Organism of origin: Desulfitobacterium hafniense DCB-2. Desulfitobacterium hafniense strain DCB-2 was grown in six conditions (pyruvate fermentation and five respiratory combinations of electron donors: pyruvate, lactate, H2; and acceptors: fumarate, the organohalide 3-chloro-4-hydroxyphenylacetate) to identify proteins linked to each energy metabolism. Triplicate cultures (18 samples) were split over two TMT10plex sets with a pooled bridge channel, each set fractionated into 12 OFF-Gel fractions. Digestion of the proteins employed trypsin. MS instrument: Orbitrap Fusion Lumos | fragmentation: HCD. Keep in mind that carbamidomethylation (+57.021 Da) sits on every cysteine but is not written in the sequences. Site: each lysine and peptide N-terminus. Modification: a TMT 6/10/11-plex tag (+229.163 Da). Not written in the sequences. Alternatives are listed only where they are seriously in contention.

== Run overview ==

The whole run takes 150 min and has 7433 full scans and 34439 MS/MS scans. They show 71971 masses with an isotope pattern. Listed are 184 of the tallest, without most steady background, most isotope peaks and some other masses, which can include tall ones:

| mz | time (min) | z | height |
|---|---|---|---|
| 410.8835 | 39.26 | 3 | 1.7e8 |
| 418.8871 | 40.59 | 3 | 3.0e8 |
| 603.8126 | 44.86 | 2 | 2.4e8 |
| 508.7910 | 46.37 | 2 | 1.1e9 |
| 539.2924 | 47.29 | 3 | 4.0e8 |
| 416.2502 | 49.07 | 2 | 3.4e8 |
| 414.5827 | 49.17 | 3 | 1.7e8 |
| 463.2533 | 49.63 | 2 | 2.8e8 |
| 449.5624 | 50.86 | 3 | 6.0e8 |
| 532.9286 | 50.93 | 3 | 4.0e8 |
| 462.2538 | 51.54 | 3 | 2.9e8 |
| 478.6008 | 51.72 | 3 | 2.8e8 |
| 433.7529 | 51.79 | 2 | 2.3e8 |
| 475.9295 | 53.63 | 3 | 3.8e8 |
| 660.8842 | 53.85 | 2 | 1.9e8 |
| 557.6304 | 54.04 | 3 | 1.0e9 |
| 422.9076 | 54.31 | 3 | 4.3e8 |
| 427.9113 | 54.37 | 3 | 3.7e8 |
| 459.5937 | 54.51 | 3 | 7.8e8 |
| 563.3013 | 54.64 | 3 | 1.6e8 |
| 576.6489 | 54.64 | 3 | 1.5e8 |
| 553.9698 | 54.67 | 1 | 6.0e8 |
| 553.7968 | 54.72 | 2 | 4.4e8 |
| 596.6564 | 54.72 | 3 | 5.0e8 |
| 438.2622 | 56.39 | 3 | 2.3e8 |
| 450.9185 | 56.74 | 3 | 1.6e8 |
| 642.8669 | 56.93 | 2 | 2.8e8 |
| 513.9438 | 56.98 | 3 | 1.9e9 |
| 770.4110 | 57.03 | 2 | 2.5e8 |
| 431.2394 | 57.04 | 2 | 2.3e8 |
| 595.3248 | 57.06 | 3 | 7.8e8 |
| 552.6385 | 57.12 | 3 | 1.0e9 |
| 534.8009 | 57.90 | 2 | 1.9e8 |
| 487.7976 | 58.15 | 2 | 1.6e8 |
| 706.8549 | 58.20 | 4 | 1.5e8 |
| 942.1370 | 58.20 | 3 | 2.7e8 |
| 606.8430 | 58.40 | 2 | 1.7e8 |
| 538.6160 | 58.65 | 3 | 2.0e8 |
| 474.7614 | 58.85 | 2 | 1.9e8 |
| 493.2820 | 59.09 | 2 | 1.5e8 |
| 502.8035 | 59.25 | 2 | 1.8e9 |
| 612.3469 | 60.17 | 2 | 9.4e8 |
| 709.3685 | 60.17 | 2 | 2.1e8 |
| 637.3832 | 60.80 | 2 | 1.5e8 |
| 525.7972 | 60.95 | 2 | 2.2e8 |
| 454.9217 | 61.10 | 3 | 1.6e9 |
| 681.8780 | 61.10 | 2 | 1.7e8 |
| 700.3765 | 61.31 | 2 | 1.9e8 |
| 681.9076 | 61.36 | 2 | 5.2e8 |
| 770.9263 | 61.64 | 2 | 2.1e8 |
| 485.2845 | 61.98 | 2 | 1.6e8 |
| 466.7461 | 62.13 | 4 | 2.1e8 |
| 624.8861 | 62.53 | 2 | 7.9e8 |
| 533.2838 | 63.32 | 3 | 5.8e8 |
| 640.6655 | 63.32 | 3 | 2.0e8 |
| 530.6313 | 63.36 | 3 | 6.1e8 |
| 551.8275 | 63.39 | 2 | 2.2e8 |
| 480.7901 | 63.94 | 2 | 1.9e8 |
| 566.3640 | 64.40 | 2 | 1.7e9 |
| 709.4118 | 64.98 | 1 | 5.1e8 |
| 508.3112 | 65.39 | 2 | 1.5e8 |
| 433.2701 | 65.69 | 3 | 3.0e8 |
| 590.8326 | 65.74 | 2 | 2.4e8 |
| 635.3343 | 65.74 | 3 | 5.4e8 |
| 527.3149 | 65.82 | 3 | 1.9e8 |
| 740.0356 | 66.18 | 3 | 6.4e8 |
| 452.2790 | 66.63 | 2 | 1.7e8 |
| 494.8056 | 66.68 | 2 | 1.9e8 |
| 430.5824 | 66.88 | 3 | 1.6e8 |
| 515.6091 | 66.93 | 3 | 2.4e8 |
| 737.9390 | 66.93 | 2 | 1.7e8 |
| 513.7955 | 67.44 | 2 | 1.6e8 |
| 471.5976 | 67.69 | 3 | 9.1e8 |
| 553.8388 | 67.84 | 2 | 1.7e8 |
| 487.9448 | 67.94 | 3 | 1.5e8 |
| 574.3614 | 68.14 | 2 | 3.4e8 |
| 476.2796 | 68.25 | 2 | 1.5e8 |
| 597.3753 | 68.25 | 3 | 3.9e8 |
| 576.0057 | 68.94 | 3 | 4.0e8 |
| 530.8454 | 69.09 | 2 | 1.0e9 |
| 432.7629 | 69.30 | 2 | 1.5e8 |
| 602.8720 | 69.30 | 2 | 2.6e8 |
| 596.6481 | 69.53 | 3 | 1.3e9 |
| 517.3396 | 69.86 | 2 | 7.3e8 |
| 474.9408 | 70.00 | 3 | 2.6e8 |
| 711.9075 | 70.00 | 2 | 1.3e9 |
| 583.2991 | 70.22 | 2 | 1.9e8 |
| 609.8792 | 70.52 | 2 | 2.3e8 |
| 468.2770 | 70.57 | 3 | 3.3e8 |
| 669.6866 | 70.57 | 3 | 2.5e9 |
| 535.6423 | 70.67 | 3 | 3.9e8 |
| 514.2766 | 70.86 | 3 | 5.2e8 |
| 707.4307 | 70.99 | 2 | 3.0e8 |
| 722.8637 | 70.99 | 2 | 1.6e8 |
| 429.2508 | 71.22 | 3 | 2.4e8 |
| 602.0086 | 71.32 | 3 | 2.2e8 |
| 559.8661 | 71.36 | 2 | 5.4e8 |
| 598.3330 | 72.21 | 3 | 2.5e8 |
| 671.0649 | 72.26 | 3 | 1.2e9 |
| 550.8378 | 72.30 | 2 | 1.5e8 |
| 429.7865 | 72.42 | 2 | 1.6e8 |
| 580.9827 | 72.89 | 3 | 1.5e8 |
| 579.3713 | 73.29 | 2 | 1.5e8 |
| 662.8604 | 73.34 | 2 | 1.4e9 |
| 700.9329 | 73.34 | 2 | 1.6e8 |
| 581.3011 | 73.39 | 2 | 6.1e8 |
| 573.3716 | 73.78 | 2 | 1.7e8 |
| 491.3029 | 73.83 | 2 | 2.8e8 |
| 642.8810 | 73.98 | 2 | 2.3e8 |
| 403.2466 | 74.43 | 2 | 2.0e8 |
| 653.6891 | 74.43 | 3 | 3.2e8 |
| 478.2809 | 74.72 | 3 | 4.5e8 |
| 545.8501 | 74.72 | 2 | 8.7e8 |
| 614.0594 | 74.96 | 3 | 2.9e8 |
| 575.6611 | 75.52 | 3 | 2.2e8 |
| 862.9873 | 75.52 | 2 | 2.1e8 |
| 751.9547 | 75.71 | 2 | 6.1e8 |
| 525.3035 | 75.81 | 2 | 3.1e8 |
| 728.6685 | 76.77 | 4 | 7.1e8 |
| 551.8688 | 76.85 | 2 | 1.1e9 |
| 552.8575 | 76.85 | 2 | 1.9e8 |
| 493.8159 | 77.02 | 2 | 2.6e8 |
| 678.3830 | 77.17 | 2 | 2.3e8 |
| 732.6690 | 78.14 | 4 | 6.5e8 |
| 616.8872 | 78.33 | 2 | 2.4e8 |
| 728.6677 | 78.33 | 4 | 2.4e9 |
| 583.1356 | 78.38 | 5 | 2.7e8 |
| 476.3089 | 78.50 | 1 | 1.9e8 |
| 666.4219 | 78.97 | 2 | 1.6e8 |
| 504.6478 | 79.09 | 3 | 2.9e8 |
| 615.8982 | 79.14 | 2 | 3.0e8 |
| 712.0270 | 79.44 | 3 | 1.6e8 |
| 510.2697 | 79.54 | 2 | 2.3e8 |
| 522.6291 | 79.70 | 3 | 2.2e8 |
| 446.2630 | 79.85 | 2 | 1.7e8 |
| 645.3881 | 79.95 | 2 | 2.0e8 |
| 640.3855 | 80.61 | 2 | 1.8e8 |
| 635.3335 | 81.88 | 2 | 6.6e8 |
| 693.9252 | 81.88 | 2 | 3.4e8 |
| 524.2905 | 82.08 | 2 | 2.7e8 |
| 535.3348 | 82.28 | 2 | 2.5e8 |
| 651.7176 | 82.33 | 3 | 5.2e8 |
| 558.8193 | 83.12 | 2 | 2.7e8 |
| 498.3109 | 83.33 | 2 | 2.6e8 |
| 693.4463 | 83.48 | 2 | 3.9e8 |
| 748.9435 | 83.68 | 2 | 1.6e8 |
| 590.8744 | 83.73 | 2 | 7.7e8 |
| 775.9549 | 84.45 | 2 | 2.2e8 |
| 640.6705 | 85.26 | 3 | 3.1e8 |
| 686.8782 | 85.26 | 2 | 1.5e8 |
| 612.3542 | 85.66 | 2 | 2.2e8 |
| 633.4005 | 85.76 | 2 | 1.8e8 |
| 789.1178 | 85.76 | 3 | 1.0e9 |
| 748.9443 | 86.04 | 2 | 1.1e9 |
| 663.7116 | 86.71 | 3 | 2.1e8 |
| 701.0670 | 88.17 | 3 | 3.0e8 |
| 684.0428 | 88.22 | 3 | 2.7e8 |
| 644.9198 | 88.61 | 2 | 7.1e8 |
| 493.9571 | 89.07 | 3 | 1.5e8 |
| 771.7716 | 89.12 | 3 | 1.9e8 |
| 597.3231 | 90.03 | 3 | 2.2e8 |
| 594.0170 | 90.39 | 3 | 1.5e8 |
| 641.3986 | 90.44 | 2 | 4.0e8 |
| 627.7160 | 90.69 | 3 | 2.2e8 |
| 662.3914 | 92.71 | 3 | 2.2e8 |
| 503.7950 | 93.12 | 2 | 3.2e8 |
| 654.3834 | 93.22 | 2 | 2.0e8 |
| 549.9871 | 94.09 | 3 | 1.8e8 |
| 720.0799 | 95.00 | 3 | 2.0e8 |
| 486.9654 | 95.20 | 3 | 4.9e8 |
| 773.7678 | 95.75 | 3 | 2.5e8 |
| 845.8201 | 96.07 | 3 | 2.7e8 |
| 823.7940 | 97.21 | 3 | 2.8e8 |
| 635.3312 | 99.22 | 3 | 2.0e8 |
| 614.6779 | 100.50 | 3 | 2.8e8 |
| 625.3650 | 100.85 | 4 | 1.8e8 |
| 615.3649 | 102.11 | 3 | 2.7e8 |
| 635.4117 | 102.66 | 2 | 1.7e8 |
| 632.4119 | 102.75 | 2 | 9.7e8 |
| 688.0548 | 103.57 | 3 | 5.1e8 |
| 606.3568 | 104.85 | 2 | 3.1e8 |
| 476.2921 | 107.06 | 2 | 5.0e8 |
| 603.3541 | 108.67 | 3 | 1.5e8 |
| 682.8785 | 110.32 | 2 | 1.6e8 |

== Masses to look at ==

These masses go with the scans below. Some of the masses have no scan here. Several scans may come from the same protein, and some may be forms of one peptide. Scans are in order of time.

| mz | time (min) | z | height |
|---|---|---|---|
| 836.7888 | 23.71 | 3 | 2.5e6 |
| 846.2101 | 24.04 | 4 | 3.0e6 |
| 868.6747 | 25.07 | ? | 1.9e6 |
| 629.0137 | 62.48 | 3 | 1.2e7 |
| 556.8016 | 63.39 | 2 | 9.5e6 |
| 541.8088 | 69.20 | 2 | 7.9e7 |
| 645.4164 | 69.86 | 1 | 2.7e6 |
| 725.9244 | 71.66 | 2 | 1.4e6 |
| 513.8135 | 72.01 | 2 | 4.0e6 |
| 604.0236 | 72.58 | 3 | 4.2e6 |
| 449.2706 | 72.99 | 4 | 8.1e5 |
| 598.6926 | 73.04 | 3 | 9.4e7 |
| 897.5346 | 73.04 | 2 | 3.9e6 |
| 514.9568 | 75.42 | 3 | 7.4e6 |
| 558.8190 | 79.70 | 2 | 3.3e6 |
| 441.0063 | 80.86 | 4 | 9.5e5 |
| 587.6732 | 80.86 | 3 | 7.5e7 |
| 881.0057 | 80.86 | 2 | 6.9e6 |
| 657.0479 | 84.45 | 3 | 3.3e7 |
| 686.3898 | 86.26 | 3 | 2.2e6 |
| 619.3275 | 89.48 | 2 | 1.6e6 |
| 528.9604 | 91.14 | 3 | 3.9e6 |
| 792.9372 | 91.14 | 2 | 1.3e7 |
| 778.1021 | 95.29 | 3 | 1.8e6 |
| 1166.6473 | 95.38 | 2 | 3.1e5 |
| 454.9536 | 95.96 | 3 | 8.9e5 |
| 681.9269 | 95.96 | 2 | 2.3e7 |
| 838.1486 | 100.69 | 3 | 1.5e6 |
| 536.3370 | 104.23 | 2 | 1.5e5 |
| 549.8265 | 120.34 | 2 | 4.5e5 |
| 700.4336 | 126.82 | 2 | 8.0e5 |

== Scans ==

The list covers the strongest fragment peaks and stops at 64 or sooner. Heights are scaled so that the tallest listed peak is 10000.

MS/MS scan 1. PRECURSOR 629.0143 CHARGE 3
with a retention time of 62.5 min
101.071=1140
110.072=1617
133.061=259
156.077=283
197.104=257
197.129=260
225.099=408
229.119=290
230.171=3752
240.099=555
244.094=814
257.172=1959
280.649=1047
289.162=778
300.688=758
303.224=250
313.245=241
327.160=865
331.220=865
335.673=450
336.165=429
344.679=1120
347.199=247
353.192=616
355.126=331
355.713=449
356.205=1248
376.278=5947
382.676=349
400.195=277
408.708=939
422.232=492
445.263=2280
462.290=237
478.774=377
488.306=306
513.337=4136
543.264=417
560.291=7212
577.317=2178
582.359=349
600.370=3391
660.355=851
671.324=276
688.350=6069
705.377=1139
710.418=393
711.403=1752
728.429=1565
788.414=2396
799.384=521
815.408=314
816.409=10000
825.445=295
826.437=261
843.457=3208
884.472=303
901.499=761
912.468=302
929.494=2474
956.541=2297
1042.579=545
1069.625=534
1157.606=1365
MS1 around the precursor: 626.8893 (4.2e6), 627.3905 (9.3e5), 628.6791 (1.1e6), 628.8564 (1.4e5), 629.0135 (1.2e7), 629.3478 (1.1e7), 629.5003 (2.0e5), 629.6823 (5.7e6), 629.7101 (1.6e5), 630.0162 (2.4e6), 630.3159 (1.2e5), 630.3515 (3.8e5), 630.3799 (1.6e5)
Matches:
1) TNDQQILDQSHK	very strong, 99%
Source protein: Glyceraldehyde-3-phosphate dehydrogenase (Dhaf_2781, B8FX86)
Marked peaks: 101.071 = immonium Q; 110.072 = immonium H; 197.104 = internal-SH-CO; 225.099 = internal-SH; 229.119 = internal-LD; 230.171 = tag ion; 244.094 = internal-DQ; 257.172 = y2++; 300.688 = y3++; 303.224 = a1; 331.220 = b1; 355.713 = y4-H2O++; 356.205 = y4-NH3++; 376.278 = y1; 422.232 = y5++; 445.263 = b2; 478.774 = y6++; 513.337 = y2; 543.264 = b3-NH3; 560.291 = b3; 582.359 = y3-H2O; 600.370 = y3; 660.355 = a4; 671.324 = b4-NH3; 688.350 = b4; 710.418 = y4-H2O; 711.403 = y4-NH3; 728.429 = y4; 788.414 = a5; 799.384 = b5-NH3; 816.409 = b5; 825.445 = y5-H2O; 826.437 = y5-NH3; 843.457 = y5; 901.499 = a6; 912.468 = b6-NH3; 929.494 = b6; 956.541 = y6; 1042.579 = b7; 1069.625 = y7; 1157.606 = b8

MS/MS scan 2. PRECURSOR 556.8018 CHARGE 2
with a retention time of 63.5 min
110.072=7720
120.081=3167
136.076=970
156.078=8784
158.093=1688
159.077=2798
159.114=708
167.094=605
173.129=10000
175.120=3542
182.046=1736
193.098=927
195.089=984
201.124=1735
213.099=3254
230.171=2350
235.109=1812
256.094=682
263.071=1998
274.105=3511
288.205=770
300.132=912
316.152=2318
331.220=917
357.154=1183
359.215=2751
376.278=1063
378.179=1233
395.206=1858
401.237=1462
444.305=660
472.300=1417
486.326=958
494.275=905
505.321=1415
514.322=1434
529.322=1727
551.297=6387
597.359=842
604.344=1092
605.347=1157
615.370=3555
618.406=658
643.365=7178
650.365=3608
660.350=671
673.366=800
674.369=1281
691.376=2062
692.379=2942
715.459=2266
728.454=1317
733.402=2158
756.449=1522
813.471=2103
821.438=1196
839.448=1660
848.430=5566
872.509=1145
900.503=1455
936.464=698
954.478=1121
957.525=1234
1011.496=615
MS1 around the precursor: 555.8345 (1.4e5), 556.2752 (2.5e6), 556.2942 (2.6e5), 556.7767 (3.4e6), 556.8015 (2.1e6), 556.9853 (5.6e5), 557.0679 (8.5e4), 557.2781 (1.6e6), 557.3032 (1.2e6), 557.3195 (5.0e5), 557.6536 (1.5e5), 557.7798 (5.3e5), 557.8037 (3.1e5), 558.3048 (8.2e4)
Matches:
1) EIGNIGSGH	very strong, 99%
Source protein: CheC, inhibitor of MCP methylation (Dhaf_4130, B8FTP7)
Marked peaks: 110.072 = immonium H; 156.078 = y1; 195.089 = y2-H2O; 213.099 = y2; 230.171 = tag ion; 300.132 = y3; 331.220 = a1; 357.154 = y4; 359.215 = b1; 444.305 = a2; 472.300 = b2; 529.322 = b3; 615.370 = a4; 643.365 = b4; 728.454 = a5; 756.449 = b5; 813.471 = b6; 872.509 = a7; 900.503 = b7; 957.525 = b8

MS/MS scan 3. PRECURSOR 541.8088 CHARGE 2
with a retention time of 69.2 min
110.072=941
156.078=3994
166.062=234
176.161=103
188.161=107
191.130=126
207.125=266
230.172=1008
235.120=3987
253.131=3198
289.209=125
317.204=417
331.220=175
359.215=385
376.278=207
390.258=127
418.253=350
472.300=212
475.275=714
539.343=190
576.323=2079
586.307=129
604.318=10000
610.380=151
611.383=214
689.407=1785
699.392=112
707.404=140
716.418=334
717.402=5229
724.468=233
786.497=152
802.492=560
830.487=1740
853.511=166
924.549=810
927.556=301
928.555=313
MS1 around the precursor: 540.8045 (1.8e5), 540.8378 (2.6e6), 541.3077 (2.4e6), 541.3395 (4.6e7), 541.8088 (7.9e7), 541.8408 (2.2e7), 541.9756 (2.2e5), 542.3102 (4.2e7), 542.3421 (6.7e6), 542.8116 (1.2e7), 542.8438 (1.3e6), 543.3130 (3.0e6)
Matches:
1) STGEILPH	very strong, 99%
Source protein: Glyceraldehyde-3-phosphate dehydrogenase (Dhaf_2781, B8FX86)
Marked peaks: 110.072 = immonium H; 156.078 = y1; 230.172 = tag ion; 235.120 = y2-H2O; 253.131 = y2; 289.209 = a1; 317.204 = b1; 390.258 = a2; 418.253 = b2; 475.275 = b3; 576.323 = a4; 586.307 = b4-H2O; 604.318 = b4; 689.407 = a5; 699.392 = b5-H2O; 717.402 = b5; 802.492 = a6; 830.487 = b6

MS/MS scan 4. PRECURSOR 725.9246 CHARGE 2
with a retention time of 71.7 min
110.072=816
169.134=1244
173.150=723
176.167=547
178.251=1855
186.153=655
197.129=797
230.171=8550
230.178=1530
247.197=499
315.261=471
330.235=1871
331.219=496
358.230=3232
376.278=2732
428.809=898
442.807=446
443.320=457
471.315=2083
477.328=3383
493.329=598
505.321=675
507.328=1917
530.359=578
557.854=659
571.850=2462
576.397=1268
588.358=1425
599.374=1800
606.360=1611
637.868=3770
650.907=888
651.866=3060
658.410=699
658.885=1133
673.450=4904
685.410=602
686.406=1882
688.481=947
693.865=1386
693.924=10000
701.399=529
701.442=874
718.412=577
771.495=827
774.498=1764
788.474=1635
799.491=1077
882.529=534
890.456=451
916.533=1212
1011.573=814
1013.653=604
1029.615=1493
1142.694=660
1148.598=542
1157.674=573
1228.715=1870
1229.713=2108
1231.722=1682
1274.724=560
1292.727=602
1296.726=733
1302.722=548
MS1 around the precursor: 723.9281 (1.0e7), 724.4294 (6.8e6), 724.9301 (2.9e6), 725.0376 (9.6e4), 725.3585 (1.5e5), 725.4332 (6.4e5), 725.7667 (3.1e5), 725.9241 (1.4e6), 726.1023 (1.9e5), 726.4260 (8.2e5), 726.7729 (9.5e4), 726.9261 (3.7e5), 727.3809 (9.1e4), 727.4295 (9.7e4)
Matches:
1) QLQSLM[Oxidation]EK	very strong, 99%
Source protein: Methyl-accepting chemotaxis sensory transducer with Cache sensor (Dhaf_3311, B8G2H9)
Marked peaks: 230.171 = tag ion; 330.235 = a1; 358.230 = b1; 376.278 = y1; 443.320 = a2; 471.315 = b2; 505.321 = y2; 588.358 = y3-CH4SO; 599.374 = b3; 658.410 = a4; 686.406 = b4; 693.924 = parent-CH4SO++; 701.442 = y4-CH4SO; 771.495 = a5; 788.474 = y5-CH4SO; 799.491 = b5; 882.529 = b6-CH4SO; 916.533 = y6-CH4SO; 1011.573 = b7-CH4SO; 1029.615 = y7-CH4SO

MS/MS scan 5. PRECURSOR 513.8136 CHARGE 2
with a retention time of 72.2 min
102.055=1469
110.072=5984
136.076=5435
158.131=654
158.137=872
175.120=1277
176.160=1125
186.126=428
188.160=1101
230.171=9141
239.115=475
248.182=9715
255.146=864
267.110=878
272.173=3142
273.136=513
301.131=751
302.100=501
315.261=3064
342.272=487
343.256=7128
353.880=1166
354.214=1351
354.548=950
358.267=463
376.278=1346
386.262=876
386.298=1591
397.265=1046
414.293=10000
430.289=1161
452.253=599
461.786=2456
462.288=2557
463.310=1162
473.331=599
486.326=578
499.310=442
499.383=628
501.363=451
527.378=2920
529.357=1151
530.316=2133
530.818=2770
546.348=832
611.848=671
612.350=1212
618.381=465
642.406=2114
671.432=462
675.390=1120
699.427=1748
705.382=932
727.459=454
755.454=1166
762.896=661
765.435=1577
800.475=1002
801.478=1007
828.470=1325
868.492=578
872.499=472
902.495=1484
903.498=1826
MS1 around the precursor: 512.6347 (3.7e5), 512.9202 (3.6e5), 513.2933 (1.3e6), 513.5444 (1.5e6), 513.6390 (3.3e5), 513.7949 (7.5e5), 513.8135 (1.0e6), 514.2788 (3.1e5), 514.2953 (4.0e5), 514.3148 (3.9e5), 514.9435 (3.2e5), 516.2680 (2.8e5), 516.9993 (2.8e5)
Matches: not identified

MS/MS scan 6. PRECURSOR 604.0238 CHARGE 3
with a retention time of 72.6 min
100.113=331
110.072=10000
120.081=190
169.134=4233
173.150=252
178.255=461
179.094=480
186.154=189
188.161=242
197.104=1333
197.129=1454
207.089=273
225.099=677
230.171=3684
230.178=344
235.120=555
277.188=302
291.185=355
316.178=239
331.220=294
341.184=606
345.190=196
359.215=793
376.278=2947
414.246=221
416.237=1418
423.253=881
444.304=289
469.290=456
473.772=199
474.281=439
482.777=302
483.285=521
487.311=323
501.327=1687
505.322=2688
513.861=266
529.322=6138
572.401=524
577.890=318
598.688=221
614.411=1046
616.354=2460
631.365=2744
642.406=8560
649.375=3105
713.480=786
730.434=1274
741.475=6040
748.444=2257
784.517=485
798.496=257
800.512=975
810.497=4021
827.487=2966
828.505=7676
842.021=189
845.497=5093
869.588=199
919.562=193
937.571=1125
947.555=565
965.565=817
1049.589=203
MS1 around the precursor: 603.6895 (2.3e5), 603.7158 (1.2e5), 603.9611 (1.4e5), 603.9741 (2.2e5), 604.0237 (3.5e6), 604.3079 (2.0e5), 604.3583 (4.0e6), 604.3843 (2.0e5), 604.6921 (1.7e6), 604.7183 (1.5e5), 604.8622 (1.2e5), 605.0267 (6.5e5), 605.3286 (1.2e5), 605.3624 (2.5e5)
Matches: unidentified

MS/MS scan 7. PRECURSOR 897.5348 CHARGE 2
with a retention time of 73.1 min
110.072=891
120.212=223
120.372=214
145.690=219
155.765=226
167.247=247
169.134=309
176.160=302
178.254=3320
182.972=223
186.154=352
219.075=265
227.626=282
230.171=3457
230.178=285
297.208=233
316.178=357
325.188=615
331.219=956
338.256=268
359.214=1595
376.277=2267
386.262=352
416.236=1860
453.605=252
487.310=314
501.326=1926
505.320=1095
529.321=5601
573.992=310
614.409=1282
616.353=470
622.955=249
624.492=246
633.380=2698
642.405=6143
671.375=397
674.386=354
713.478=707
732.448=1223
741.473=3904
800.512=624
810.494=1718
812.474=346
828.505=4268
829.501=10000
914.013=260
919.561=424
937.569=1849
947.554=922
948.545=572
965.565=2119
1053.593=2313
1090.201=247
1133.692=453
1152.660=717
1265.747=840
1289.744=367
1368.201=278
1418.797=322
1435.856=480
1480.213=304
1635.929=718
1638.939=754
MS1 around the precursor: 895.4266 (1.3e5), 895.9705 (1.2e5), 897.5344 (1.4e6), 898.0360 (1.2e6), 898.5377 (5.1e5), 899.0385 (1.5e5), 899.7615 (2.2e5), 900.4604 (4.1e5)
Matches:
1) EGLLVSHPVQEK	very strong, 99%
Source protein: Methyl-accepting chemotaxis sensory transducer with Cache sensor (Dhaf_3311, B8G2H9)
Marked peaks: 110.072 = immonium H; 230.171 = tag ion; 325.188 = internal-PVQ; 331.219 = a1; 359.214 = b1; 376.277 = y1; 416.236 = b2; 487.310 = y2-H2O; 501.326 = a3; 505.320 = y2; 529.321 = b3; 614.409 = a4; 616.353 = y3-NH3; 633.380 = y3; 642.405 = b4; 713.478 = a5; 732.448 = y4; 741.473 = b5; 800.512 = a6; 810.494 = b6-H2O; 812.474 = y5-NH3; 828.505 = b6; 829.501 = y5; 937.569 = a7; 947.554 = b7-H2O; 948.545 = y6-H2O; 965.565 = b7; 1053.593 = y7; 1152.660 = y8; 1265.747 = y9; 1289.744 = b10; 1418.797 = b11; 1435.856 = y11

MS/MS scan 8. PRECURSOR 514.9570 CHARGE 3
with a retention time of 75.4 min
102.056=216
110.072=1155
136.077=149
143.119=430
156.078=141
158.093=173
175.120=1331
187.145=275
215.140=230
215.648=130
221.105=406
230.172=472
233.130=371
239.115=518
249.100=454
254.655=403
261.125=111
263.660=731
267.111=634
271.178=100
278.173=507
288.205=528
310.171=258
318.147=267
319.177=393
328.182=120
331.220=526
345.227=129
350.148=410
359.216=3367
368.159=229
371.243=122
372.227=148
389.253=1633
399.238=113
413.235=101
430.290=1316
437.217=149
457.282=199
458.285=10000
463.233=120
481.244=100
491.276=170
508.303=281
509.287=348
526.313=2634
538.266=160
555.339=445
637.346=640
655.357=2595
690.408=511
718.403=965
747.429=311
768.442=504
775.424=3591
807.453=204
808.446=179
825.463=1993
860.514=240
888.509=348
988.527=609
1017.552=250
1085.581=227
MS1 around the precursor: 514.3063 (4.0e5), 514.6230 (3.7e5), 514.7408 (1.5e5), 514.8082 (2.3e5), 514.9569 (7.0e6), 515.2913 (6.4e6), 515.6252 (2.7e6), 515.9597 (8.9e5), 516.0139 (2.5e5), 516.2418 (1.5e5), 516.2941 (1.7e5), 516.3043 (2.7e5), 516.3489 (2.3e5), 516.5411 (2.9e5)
Matches:
1) EVPYGIEHTLR	very strong, 99%
Source protein: Metal dependent phosphohydrolase (Dhaf_1260, B8G1A2)
Marked peaks: 102.056 = immonium E; 110.072 = immonium H; 136.077 = immonium Y; 158.093 = y1-NH3; 175.120 = y1; 187.145 = internal-TL-CO; 215.140 = internal-TL; 221.105 = internal-HT-H2O; 230.172 = tag ion; 233.130 = internal-PY-CO; 239.115 = internal-HT; 249.100 = internal-EH-H2O; 254.655 = y4-H2O++; 261.125 = internal-PY; 263.660 = y4++; 267.111 = internal-EH; 271.178 = y2-NH3; 288.205 = y2; 318.147 = internal-PYG; 319.177 = y5-H2O++; 328.182 = y5++; 331.220 = a1; 350.148 = internal-EHT-H2O; 359.216 = b1; 368.159 = internal-EHT; 371.243 = y3-H2O; 372.227 = y3-NH3; 389.253 = y3; 413.235 = y7++; 430.290 = a2; 437.217 = internal-GIEH; 458.285 = b2; 481.244 = internal-IEHT; 508.303 = y4-H2O; 509.287 = parent-NH3+++; 526.313 = y4; 555.339 = b3; 637.346 = y5-H2O; 655.357 = y5; 690.408 = a4; 718.403 = b4; 747.429 = a5; 768.442 = y6; 775.424 = b5; 807.453 = y7-H2O; 825.463 = y7; 860.514 = a6; 888.509 = b6; 988.527 = y8; 1017.552 = b7; 1085.581 = y9

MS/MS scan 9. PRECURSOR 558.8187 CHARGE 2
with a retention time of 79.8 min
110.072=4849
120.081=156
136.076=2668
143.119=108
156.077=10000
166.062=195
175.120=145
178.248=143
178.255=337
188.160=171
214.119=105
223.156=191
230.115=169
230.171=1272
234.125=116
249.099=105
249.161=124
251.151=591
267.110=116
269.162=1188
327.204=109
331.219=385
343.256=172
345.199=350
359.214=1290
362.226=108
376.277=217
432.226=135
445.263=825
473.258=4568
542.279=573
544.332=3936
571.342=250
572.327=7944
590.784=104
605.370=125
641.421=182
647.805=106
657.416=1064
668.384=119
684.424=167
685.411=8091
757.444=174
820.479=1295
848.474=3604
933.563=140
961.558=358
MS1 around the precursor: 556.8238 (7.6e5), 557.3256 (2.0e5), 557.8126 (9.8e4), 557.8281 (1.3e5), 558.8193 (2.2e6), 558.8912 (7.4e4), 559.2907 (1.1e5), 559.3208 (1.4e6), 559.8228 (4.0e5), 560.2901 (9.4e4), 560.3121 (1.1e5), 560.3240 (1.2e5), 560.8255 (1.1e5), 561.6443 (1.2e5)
Matches:
1) ENVLYLH	very strong, 98%
Source protein: CTP synthase (pyrG, Q24MK9)
Marked peaks: 110.072 = immonium H; 136.076 = immonium Y; 156.077 = y1; 214.119 = internal-NV; 230.171 = tag ion; 251.151 = y2-H2O; 269.162 = y2; 327.204 = internal-NVL; 331.219 = a1; 359.214 = b1; 432.226 = y3; 445.263 = a2; 473.258 = b2; 544.332 = a3; 572.327 = b3; 657.416 = a4; 668.384 = b4-NH3; 685.411 = b4; 820.479 = a5; 848.474 = b5; 933.563 = a6; 961.558 = b6

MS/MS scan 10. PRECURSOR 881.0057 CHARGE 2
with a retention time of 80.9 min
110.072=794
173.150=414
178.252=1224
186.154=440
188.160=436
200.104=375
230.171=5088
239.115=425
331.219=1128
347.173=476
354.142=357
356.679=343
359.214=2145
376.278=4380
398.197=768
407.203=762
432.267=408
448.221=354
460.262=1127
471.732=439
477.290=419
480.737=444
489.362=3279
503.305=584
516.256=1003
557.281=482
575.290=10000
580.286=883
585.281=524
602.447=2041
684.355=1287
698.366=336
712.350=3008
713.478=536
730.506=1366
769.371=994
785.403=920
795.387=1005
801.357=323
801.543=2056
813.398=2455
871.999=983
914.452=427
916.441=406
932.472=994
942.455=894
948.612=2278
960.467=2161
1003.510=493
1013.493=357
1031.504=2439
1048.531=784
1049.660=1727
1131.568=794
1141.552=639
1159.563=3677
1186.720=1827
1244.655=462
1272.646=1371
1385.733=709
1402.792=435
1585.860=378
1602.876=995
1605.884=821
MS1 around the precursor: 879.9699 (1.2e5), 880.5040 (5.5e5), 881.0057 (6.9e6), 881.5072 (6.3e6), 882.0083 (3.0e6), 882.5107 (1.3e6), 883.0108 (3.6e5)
Matches:
1) ETDHTFAQIIK	very strong, 99%
Source protein: Methyl-accepting chemotaxis sensory transducer with Cache sensor (Dhaf_3311, B8G2H9)
Marked peaks: 110.072 = immonium H; 200.104 = internal-AQ; 230.171 = tag ion; 239.115 = internal-HT; 331.219 = a1; 347.173 = internal-FAQ; 354.142 = internal-TDH; 359.214 = b1; 376.278 = y1; 398.197 = b5-H2O++; 407.203 = b5++; 432.267 = a2; 448.221 = internal-TFAQ; 460.262 = b2; 471.732 = b6-H2O++; 480.737 = b6++; 489.362 = y2; 516.256 = b7++; 557.281 = b3-H2O; 575.290 = b3; 580.286 = b8++; 602.447 = y3; 684.355 = a4; 712.350 = b4; 713.478 = y4-NH3; 730.506 = y4; 785.403 = a5; 795.387 = b5-H2O; 801.543 = y5; 813.398 = b5; 871.999 = parent-H2O++; 932.472 = a6; 942.455 = b6-H2O; 948.612 = y6; 960.467 = b6; 1003.510 = a7; 1013.493 = b7-H2O; 1031.504 = b7; 1049.660 = y7; 1131.568 = a8; 1141.552 = b8-H2O; 1159.563 = b8; 1186.720 = y8; 1244.655 = a9; 1272.646 = b9; 1385.733 = b10; 1402.792 = y10

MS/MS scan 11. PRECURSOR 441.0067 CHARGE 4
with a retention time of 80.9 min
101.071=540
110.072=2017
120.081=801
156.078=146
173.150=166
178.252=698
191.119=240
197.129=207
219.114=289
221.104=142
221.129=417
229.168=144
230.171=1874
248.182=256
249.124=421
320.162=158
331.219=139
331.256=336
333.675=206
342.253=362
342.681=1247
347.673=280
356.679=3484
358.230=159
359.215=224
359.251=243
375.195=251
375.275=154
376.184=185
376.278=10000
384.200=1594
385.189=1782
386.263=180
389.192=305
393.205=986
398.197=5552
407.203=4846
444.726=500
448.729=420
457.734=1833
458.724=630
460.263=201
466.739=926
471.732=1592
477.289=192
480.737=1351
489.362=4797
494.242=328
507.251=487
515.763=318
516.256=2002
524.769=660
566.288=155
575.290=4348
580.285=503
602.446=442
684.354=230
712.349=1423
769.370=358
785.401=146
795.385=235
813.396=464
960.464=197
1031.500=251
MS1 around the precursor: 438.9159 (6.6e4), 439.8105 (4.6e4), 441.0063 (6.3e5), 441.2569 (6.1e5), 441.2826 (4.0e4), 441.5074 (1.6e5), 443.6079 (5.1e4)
Same neutral mass as scan 10, in a different charge state and at about the same time. The peaks in common include that scan's b6, b6++, b7, b7++, b8++, y1, y2 and y3.
Matches:
1) ETDHTFAQIIK	very strong, 99%
Source protein: Methyl-accepting chemotaxis sensory transducer with Cache sensor (Dhaf_3311, B8G2H9)
Marked peaks: 101.071 = immonium Q; 110.072 = immonium H; 120.081 = immonium F; 191.119 = internal-FA-CO; 219.114 = internal-FA; 221.129 = internal-TF-CO; 230.171 = tag ion; 249.124 = internal-TF; 320.162 = internal-TFA; 331.219 = a1; 347.673 = b4-H2O++; 356.679 = b4++; 359.215 = b1; 359.251 = y1-NH3; 376.278 = y1; 398.197 = b5-H2O++; 407.203 = b5++; 460.263 = b2; 471.732 = b6-H2O++; 480.737 = b6++; 489.362 = y2; 507.251 = b7-H2O++; 516.256 = b7++; 575.290 = b3; 580.285 = b8++; 602.446 = y3; 684.354 = a4; 712.349 = b4; 785.401 = a5; 795.385 = b5-H2O; 813.396 = b5; 960.464 = b6; 1031.500 = b7

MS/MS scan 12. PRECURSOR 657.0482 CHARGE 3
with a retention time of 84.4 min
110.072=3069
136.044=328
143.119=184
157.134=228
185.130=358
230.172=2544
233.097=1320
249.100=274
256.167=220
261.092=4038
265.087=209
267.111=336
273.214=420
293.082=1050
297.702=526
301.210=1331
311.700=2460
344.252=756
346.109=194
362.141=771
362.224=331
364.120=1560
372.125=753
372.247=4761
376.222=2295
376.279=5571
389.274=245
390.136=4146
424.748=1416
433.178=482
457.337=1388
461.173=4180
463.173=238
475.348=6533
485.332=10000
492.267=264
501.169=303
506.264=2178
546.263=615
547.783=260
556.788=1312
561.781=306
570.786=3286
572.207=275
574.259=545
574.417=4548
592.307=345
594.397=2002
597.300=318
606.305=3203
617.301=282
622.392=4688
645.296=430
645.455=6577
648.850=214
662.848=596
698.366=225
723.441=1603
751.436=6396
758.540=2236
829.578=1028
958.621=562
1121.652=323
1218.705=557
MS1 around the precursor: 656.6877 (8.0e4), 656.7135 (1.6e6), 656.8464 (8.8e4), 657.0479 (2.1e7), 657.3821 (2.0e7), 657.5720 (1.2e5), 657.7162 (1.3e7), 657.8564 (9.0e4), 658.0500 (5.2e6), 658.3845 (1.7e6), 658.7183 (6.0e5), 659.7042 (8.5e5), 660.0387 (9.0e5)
Matches: no peptide assigned

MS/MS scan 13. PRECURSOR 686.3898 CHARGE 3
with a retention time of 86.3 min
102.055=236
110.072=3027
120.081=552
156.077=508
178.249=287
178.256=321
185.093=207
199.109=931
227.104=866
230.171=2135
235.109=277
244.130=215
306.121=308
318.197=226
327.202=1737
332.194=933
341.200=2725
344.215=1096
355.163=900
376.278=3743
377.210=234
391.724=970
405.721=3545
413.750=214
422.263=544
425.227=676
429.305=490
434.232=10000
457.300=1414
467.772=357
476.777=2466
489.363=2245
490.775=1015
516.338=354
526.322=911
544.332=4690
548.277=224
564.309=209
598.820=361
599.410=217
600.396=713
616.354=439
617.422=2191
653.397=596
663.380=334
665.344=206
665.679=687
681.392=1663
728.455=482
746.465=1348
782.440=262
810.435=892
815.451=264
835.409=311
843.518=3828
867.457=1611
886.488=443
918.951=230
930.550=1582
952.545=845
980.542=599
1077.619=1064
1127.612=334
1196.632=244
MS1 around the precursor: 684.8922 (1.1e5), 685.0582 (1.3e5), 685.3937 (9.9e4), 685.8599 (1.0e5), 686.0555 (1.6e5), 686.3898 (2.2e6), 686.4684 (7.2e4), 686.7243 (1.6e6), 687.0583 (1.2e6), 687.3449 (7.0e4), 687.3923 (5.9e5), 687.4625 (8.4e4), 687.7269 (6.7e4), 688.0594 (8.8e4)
Matches:
1) NLSHEGIFSPEQLK	very strong, 99%
Source protein: histidine kinase (Dhaf_2230, B8FSQ2)
Marked peaks: 102.055 = immonium E; 110.072 = immonium H; 120.081 = immonium F; 185.093 = internal-SP; 199.109 = internal-PE-CO; 227.104 = internal-PE; 230.171 = tag ion; 235.109 = internal-FS; 332.194 = b4-H2O++; 341.200 = b4++; 344.215 = b1; 355.163 = internal-PEQ; 376.278 = y1; 405.721 = b5++; 413.750 = y5-NH3++; 422.263 = y5++; 425.227 = b6-H2O++; 429.305 = a2; 434.232 = b6++; 457.300 = b2; 489.363 = y2; 490.775 = b7++; 516.338 = a3; 526.322 = b3-H2O; 544.332 = b3; 564.309 = b8++; 598.820 = b9-H2O++; 599.410 = y3-H2O; 600.396 = y3-NH3; 617.422 = y3; 653.397 = a4; 663.380 = b4-H2O; 681.392 = b4; 728.455 = y4-H2O; 746.465 = y4; 782.440 = a5; 810.435 = b5; 843.518 = y5; 867.457 = b6; 930.550 = y6; 952.545 = a7; 980.542 = b7; 1077.619 = y7; 1127.612 = b8; 1196.632 = b9-H2O

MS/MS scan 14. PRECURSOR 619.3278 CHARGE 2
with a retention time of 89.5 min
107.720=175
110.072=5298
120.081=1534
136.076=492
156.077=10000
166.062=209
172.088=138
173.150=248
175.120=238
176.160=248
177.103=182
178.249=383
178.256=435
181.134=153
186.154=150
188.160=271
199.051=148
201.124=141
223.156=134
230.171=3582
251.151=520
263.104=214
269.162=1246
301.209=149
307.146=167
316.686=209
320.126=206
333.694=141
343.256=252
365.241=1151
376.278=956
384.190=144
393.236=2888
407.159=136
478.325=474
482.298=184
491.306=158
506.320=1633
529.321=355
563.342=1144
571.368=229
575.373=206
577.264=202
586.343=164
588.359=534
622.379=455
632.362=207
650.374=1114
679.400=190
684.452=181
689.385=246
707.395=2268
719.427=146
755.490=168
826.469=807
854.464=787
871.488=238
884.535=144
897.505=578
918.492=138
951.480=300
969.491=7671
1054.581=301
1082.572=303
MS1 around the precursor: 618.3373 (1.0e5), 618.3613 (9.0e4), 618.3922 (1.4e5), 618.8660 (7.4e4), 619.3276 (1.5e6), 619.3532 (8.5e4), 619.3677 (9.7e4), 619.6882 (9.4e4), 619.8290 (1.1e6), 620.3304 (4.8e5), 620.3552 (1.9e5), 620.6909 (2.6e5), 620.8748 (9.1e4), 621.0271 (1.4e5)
Matches:
1) YLGSGFDIH	very strong, 99%
Source protein: Cysteine--tRNA ligase (cysS, B8G1U2)
Marked peaks: 110.072 = immonium H; 120.081 = immonium F; 136.076 = immonium Y; 156.077 = y1; 230.171 = tag ion; 251.151 = y2-H2O; 263.104 = internal-FD; 269.162 = y2; 320.126 = internal-GFD; 365.241 = a1; 384.190 = y3; 393.236 = b1; 407.159 = internal-SGFD; 478.325 = a2; 506.320 = b2; 563.342 = b3; 622.379 = a4; 632.362 = b4-H2O; 650.374 = b4; 679.400 = a5; 689.385 = b5-H2O; 707.395 = b5; 826.469 = a6; 854.464 = b6; 951.480 = b7-H2O; 969.491 = b7; 1054.581 = a8; 1082.572 = b8

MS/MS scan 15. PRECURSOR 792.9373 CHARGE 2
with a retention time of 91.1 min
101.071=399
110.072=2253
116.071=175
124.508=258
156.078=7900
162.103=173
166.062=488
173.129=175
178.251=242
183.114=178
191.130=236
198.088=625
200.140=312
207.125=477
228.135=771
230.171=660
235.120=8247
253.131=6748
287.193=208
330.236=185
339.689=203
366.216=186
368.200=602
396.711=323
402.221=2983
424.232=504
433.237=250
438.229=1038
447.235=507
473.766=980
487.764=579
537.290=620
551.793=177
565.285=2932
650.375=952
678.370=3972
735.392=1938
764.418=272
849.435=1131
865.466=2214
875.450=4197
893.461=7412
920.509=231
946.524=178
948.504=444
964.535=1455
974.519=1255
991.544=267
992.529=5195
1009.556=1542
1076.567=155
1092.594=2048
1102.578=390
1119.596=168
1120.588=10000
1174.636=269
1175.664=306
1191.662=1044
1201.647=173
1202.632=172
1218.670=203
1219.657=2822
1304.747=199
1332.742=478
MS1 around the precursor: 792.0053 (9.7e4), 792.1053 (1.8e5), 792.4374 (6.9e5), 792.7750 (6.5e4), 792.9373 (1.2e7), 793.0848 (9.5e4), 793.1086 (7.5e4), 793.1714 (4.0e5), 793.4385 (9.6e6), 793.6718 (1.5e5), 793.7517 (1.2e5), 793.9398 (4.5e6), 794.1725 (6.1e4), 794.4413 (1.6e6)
Matches:
1) GDYLGGTVQVIPH	very strong, 99%
Source protein: CTP synthase (pyrG, Q24MK9)
Marked peaks: 101.071 = immonium Q; 110.072 = immonium H; 156.078 = y1; 200.140 = internal-VQ-CO; 228.135 = internal-VQ; 230.171 = tag ion; 235.120 = y2-H2O; 253.131 = y2; 287.193 = b1; 366.216 = y3; 402.221 = b2; 537.290 = a3; 565.285 = b3; 650.375 = a4; 678.370 = b4; 735.392 = b5; 865.466 = a7; 875.450 = b7-H2O; 893.461 = b7; 964.535 = a8; 974.519 = b8-H2O; 992.529 = b8; 1092.594 = a9; 1102.578 = b9-H2O; 1120.588 = b9; 1191.662 = a10; 1201.647 = b10-H2O; 1202.632 = b10-NH3; 1219.657 = b10; 1304.747 = a11; 1332.742 = b11

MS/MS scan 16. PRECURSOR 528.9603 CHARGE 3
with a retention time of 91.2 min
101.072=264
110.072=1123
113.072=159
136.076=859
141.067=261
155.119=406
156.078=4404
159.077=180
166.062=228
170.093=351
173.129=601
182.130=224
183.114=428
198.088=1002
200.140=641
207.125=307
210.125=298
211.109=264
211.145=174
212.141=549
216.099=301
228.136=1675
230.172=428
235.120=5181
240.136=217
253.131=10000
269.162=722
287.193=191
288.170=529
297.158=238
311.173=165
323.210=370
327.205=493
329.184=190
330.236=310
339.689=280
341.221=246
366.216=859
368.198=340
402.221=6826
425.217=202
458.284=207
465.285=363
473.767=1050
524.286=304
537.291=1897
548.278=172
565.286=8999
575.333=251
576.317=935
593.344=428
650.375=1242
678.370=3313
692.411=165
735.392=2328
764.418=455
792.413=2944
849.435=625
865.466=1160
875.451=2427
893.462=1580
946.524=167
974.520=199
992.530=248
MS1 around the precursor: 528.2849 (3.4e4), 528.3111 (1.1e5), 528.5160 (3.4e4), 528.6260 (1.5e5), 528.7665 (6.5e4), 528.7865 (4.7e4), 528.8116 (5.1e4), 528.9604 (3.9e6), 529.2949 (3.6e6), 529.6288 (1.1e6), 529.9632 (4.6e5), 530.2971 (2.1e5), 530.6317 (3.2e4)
Same neutral mass as scan 15, in a different charge state and at about the same time. Recurring here: scan 15's b3, b4, b5, b7, b8, y1, y2 and y3.
Matches:
1) GDYLGGTVQVIPH	very strong, 99%
Source protein: CTP synthase (pyrG, Q24MK9)
Marked peaks: 101.072 = immonium Q; 110.072 = immonium H; 136.076 = immonium Y; 141.067 = internal-GT-H2O; 156.078 = y1; 159.077 = internal-GT; 198.088 = internal-GGT-H2O; 200.140 = internal-VQ-CO; 211.145 = internal-IP; 216.099 = internal-GGT; 228.136 = internal-VQ; 230.172 = tag ion; 235.120 = y2-H2O; 253.131 = y2; 287.193 = b1; 311.173 = internal-TVQ-H2O; 327.205 = internal-VQV; 329.184 = internal-TVQ; 341.221 = internal-QVI; 366.216 = y3; 402.221 = b2; 465.285 = y4; 537.291 = a3; 565.286 = b3; 576.317 = y5-NH3; 593.344 = y5; 650.375 = a4; 678.370 = b4; 692.411 = y6; 735.392 = b5; 764.418 = a6; 792.413 = b6; 865.466 = a7; 875.451 = b7-H2O; 893.462 = b7; 974.520 = b8-H2O; 992.530 = b8

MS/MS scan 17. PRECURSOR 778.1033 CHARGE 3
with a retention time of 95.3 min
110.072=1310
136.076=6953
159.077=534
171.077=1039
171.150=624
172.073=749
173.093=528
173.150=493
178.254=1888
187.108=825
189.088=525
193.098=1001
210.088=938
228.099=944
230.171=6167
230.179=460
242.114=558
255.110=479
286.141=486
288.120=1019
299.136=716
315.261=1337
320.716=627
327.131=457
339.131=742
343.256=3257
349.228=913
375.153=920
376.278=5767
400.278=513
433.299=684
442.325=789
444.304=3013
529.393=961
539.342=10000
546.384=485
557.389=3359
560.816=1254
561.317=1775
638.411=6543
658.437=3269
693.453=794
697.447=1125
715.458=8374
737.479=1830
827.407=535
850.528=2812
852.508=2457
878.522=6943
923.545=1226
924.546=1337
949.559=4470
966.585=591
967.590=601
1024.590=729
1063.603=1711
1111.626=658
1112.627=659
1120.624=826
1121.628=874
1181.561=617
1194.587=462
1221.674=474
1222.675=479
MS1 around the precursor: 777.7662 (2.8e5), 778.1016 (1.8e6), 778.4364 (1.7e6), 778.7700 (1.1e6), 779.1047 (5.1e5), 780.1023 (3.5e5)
Matches:
1) ITITGYANGTSTADVVYK	very strong, 99%
Source protein: Prepilin-type N-terminal cleavage/methylation domain-containing protein (Dhaf_3556, B8FQB3)
Marked peaks: 136.076 = immonium Y; 159.077 = internal-TG; 171.077 = internal-TS-H2O; 172.073 = internal-NG; 173.093 = internal-TA; 189.088 = internal-TS; 230.171 = tag ion; 286.141 = internal-ADV; 288.120 = internal-TAD; 315.261 = a1; 343.256 = b1; 375.153 = internal-STAD; 376.278 = y1; 444.304 = b2; 529.393 = a3; 539.342 = y2; 557.389 = b3; 638.411 = y3; 658.437 = b4; 697.447 = b5-H2O; 715.458 = b5; 737.479 = y4; 850.528 = a6; 852.508 = y5; 878.522 = b6; 923.545 = y6; 924.546 = y6 13C; 949.559 = b7; 1024.590 = y7; 1063.603 = b8; 1111.626 = y8; 1112.627 = y8 13C; 1120.624 = b9; 1121.628 = b9 13C; 1221.674 = b10; 1222.675 = b10 13C

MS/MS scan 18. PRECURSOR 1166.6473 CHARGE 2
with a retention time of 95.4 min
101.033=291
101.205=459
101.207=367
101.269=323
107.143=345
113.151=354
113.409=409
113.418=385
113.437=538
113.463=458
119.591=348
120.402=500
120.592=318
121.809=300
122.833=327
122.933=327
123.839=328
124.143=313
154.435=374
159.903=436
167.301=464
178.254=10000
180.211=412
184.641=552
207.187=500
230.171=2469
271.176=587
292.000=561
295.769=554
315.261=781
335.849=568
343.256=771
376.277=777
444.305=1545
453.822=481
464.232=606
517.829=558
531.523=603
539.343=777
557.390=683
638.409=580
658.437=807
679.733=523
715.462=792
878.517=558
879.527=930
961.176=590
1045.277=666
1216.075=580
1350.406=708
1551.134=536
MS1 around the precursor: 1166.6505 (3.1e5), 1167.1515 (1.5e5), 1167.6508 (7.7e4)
Same neutral mass as scan 17, at another charge and at about the same time. The peaks in common include that scan's b2, b3, b4, b5, b6, y1, y2 and y3.
Matches:
1) ITITGYANGTSTADVVYK	very strong, 99%
Source protein: Prepilin-type N-terminal cleavage/methylation domain-containing protein (Dhaf_3556, B8FQB3)
Marked peaks: 230.171 = tag ion; 315.261 = a1; 343.256 = b1; 376.277 = y1; 444.305 = b2; 539.343 = y2; 557.390 = b3; 638.409 = y3; 658.437 = b4; 715.462 = b5; 878.517 = b6

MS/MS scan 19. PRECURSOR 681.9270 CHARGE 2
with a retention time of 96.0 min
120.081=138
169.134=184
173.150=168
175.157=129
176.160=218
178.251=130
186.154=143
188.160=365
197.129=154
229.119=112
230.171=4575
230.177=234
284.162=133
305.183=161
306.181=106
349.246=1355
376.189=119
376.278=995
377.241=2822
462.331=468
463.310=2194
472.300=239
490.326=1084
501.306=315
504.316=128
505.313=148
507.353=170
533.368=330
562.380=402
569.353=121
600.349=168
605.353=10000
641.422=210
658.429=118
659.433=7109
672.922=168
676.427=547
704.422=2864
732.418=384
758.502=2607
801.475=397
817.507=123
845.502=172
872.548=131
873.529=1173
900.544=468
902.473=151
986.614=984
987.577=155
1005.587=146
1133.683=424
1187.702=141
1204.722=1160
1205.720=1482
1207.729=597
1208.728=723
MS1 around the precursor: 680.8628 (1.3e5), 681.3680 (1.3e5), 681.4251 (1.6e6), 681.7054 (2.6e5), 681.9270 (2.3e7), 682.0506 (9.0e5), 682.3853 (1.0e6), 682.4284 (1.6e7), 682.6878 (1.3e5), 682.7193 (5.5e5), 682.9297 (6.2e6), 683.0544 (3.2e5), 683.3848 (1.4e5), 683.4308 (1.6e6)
Matches:
1) FIDVPVSK	very strong, 99%
Source protein: CTP synthase (pyrG, Q24MK9)
Marked peaks: 120.081 = immonium F; 169.134 = internal-VP-CO; 197.129 = internal-VP; 229.119 = internal-ID; 230.171 = tag ion; 284.162 = internal-PVS; 349.246 = a1; 376.278 = y1; 377.241 = b1; 462.331 = a2; 463.310 = y2; 490.326 = b2; 562.380 = y3; 605.353 = b3; 641.422 = y4-H2O; 659.433 = y4; 672.922 = parent-H2O++; 676.427 = a4; 704.422 = b4; 758.502 = y5; 801.475 = b5; 872.548 = a6; 873.529 = y6; 900.544 = b6; 986.614 = y7; 987.577 = b7

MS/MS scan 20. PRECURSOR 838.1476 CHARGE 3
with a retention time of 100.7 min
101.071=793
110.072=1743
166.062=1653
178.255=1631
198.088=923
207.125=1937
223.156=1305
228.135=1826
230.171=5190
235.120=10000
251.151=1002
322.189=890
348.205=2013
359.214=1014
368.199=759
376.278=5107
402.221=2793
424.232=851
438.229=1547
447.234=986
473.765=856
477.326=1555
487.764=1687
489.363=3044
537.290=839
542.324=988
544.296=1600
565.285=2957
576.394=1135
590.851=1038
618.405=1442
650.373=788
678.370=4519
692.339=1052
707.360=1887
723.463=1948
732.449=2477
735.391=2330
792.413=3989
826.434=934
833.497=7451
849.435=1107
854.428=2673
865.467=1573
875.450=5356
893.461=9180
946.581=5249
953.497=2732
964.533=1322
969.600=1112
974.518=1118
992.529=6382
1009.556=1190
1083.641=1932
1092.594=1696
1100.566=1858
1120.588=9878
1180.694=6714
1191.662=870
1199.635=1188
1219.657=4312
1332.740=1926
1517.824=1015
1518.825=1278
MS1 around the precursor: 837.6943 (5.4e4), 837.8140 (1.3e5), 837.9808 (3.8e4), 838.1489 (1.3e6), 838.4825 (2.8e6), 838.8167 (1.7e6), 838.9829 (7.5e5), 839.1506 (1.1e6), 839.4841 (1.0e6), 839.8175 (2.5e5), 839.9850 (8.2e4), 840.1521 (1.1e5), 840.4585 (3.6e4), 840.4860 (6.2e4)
Against scan 15, this peptide measures about 927.56 Da heavier. Recurring here: scan 15's b3, b4, b5, b7, b8, b9, b10 and b11. Moved by the same mass: that scan's y1 to 1083.641 (y7 here), y2 to 1180.694 (y8 here).
Matches:
1) GDYLGGTVQVIPHITNEIK	very strong, 99%
Source protein: CTP synthase (pyrG, Q24MK9)
Marked peaks: 101.071 = immonium Q; 110.072 = immonium H; 207.125 = internal-PH-CO; 223.156 = internal-HI-CO; 228.135 = internal-VQ; 230.171 = tag ion; 235.120 = internal-PH; 251.151 = internal-HI; 348.205 = internal-IPH; 376.278 = y1; 402.221 = b2; 489.363 = y2; 537.290 = a3; 542.324 = y7++; 565.285 = b3; 590.851 = y8++; 618.405 = y3; 650.373 = a4; 678.370 = b4; 692.339 = internal-PHITNE; 732.449 = y4; 735.391 = b5; 792.413 = b6; 833.497 = y5; 865.467 = a7; 875.450 = b7-H2O; 893.461 = b7; 946.581 = y6; 964.533 = a8; 974.518 = b8-H2O; 992.529 = b8; 1083.641 = y7; 1092.594 = a9; 1120.588 = b9; 1180.694 = y8; 1191.662 = a10; 1219.657 = b10; 1332.740 = b11

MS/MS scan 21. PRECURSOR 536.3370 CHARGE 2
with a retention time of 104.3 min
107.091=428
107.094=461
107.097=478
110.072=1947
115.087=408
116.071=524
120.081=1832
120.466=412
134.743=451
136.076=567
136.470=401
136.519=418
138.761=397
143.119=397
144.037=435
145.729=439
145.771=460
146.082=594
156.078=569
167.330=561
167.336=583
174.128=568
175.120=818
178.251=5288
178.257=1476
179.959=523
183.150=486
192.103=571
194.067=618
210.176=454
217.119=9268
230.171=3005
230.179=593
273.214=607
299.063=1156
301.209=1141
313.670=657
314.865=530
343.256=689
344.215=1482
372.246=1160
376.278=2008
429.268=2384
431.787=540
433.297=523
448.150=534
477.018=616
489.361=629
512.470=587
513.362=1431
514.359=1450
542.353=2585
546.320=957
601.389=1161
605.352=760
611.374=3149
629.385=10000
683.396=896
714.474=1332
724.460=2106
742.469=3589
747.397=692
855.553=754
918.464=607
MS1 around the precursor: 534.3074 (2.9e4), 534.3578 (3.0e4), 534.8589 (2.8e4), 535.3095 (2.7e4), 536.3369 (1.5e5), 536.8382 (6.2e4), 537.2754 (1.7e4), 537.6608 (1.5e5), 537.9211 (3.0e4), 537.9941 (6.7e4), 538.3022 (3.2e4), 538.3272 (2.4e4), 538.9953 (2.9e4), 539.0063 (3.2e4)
Matches:
1) AAGLSIIPT	very strong, 99%
Source protein: Glyceraldehyde-3-phosphate dehydrogenase (Dhaf_2781, B8FX86)
Marked peaks: 217.119 = y2; 230.171 = tag ion; 273.214 = a1; 301.209 = b1; 372.246 = b2; 429.268 = b3; 514.359 = a4; 542.353 = b4; 601.389 = a5; 611.374 = b5-H2O; 629.385 = b5; 714.474 = a6; 724.460 = b6-H2O; 742.469 = b6; 855.553 = b7

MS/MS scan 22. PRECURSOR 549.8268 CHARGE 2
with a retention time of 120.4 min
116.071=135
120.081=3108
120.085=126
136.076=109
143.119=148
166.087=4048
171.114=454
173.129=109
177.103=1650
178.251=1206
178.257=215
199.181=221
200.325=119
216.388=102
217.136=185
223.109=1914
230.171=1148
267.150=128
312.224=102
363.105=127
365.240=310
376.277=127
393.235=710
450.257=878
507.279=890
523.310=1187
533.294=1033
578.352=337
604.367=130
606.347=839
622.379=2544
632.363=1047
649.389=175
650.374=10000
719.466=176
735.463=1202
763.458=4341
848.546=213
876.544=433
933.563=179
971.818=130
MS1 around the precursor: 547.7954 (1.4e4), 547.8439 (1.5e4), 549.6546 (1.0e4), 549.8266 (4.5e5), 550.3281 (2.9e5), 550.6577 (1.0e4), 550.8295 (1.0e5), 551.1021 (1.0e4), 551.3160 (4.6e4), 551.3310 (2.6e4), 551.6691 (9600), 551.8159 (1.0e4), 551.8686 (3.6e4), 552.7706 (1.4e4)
Matches:
1) YGTVILGF	very strong, 99%
Source protein: Protein translocase subunit SecY (secY, B8G1Y6)
Marked peaks: 120.081 = immonium F; 136.076 = immonium Y; 143.119 = internal-LG-CO; 166.087 = y1; 171.114 = internal-LG; 223.109 = y2; 230.171 = tag ion; 365.240 = a1; 393.235 = b1; 450.257 = b2; 523.310 = a3; 533.294 = b3-H2O; 622.379 = a4; 632.363 = b4-H2O; 649.389 = y6; 650.374 = b4; 735.463 = a5; 763.458 = b5; 848.546 = a6; 876.544 = b6; 933.563 = b7

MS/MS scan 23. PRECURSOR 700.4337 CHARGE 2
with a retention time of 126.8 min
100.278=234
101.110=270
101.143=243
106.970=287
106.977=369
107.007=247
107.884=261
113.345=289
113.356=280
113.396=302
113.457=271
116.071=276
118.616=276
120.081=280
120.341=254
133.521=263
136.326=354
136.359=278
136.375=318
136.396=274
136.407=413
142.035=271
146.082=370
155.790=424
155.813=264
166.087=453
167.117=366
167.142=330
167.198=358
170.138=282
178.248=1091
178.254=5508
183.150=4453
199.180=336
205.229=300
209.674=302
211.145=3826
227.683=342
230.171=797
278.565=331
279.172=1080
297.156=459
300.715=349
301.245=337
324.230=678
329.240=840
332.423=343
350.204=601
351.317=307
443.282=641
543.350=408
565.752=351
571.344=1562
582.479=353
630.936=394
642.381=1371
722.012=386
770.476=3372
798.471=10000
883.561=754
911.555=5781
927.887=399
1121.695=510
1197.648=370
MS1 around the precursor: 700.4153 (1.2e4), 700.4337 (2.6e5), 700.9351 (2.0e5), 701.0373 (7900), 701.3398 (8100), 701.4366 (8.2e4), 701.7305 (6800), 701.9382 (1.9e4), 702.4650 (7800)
Matches:
1) VNQAGVIPIIF	very strong, 99%
Source protein: Protein translocase subunit SecY (secY, B8G1Y6)
Marked peaks: 120.081 = immonium F; 166.087 = y1; 183.150 = internal-IP-CO; 211.145 = internal-IP; 230.171 = tag ion; 279.172 = y2; 301.245 = a1; 324.230 = internal-IPI; 329.240 = b1; 443.282 = b2; 543.350 = a3; 571.344 = b3; 642.381 = b4; 770.476 = a6; 798.471 = b6; 883.561 = a7; 911.555 = b7; 1121.695 = b9

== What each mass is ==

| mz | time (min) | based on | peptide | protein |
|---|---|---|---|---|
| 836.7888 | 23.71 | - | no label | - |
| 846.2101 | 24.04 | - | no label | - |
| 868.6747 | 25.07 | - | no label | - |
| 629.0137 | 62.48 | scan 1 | TNDQQILDQSHK | Glyceraldehyde-3-phosphate dehydrogenase (B8FX86) |
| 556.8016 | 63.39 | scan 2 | EIGNIGSGH | CheC, inhibitor of MCP methylation (B8FTP7) |
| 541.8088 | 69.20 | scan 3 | STGEILPH | Glyceraldehyde-3-phosphate dehydrogenase (B8FX86) |
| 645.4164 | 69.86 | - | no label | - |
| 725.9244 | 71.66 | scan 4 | QLQSLM[Oxidation]EK | Methyl-accepting chemotaxis sensory transducer with Cache sensor (B8G2H9) |
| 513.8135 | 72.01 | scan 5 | no label | - |
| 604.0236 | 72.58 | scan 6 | no label | - |
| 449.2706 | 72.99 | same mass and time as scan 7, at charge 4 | EGLLVSHPVQEK | Methyl-accepting chemotaxis sensory transducer with Cache sensor (B8G2H9) |
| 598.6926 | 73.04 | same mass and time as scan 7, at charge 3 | EGLLVSHPVQEK | Methyl-accepting chemotaxis sensory transducer with Cache sensor (B8G2H9) |
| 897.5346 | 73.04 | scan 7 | EGLLVSHPVQEK | Methyl-accepting chemotaxis sensory transducer with Cache sensor (B8G2H9) |
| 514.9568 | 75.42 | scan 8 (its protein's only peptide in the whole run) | EVPYGIEHTLR | Metal dependent phosphohydrolase (B8G1A2) (rests on one peptide) |
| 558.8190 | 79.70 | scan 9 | ENVLYLH | pyrG |
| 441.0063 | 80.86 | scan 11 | ETDHTFAQIIK | Methyl-accepting chemotaxis sensory transducer with Cache sensor (B8G2H9) |
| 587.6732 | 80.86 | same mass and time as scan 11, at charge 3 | ETDHTFAQIIK | Methyl-accepting chemotaxis sensory transducer with Cache sensor (B8G2H9) |
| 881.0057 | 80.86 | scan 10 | ETDHTFAQIIK | Methyl-accepting chemotaxis sensory transducer with Cache sensor (B8G2H9) |
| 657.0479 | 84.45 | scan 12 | no label | - |
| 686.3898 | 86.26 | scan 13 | NLSHEGIFSPEQLK | histidine kinase (B8FSQ2) |
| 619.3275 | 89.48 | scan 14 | YLGSGFDIH | cysS |
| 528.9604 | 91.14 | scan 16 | GDYLGGTVQVIPH | pyrG |
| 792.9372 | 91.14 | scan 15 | GDYLGGTVQVIPH | pyrG |
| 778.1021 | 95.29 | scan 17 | ITITGYANGTSTADVVYK | Prepilin-type N-terminal cleavage/methylation domain-containing protein (B8FQB3) |
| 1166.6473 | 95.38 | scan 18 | ITITGYANGTSTADVVYK | Prepilin-type N-terminal cleavage/methylation domain-containing protein (B8FQB3) |
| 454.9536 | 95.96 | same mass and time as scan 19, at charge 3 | FIDVPVSK | pyrG |
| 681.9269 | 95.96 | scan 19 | FIDVPVSK | pyrG |
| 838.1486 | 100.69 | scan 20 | GDYLGGTVQVIPHITNEIK | pyrG |
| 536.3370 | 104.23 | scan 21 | AAGLSIIPT | Glyceraldehyde-3-phosphate dehydrogenase (B8FX86) |
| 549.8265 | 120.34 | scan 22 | YGTVILGF | secY |
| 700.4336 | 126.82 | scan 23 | VNQAGVIPIIF | secY |

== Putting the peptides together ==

- Scans 1, 3 and 21: 3 peptides of Glyceraldehyde-3-phosphate dehydrogenase (Dhaf_2781, B8FX86). These scans cover residues 36-43, 182-193 and 200-208 of its 334 residues.
- Scans 4, 7, 10 and 11: 3 peptides of Methyl-accepting chemotaxis sensory transducer with Cache sensor (Dhaf_3311, B8G2H9). These scans cover residues 232-243, 341-348 and 596-606 of its 695 residues.
- Scans 9, 15, 16, 19 and 20: 4 peptides of CTP synthase (pyrG, Q24MK9). These scans cover residues 78-85, 105-123 and 168-174 of its 532 residues.
- Scans 22 and 23: 2 peptides of Protein translocase subunit SecY (secY, B8G1Y6). These scans cover residues 116-123 and 261-271 of its 429 residues.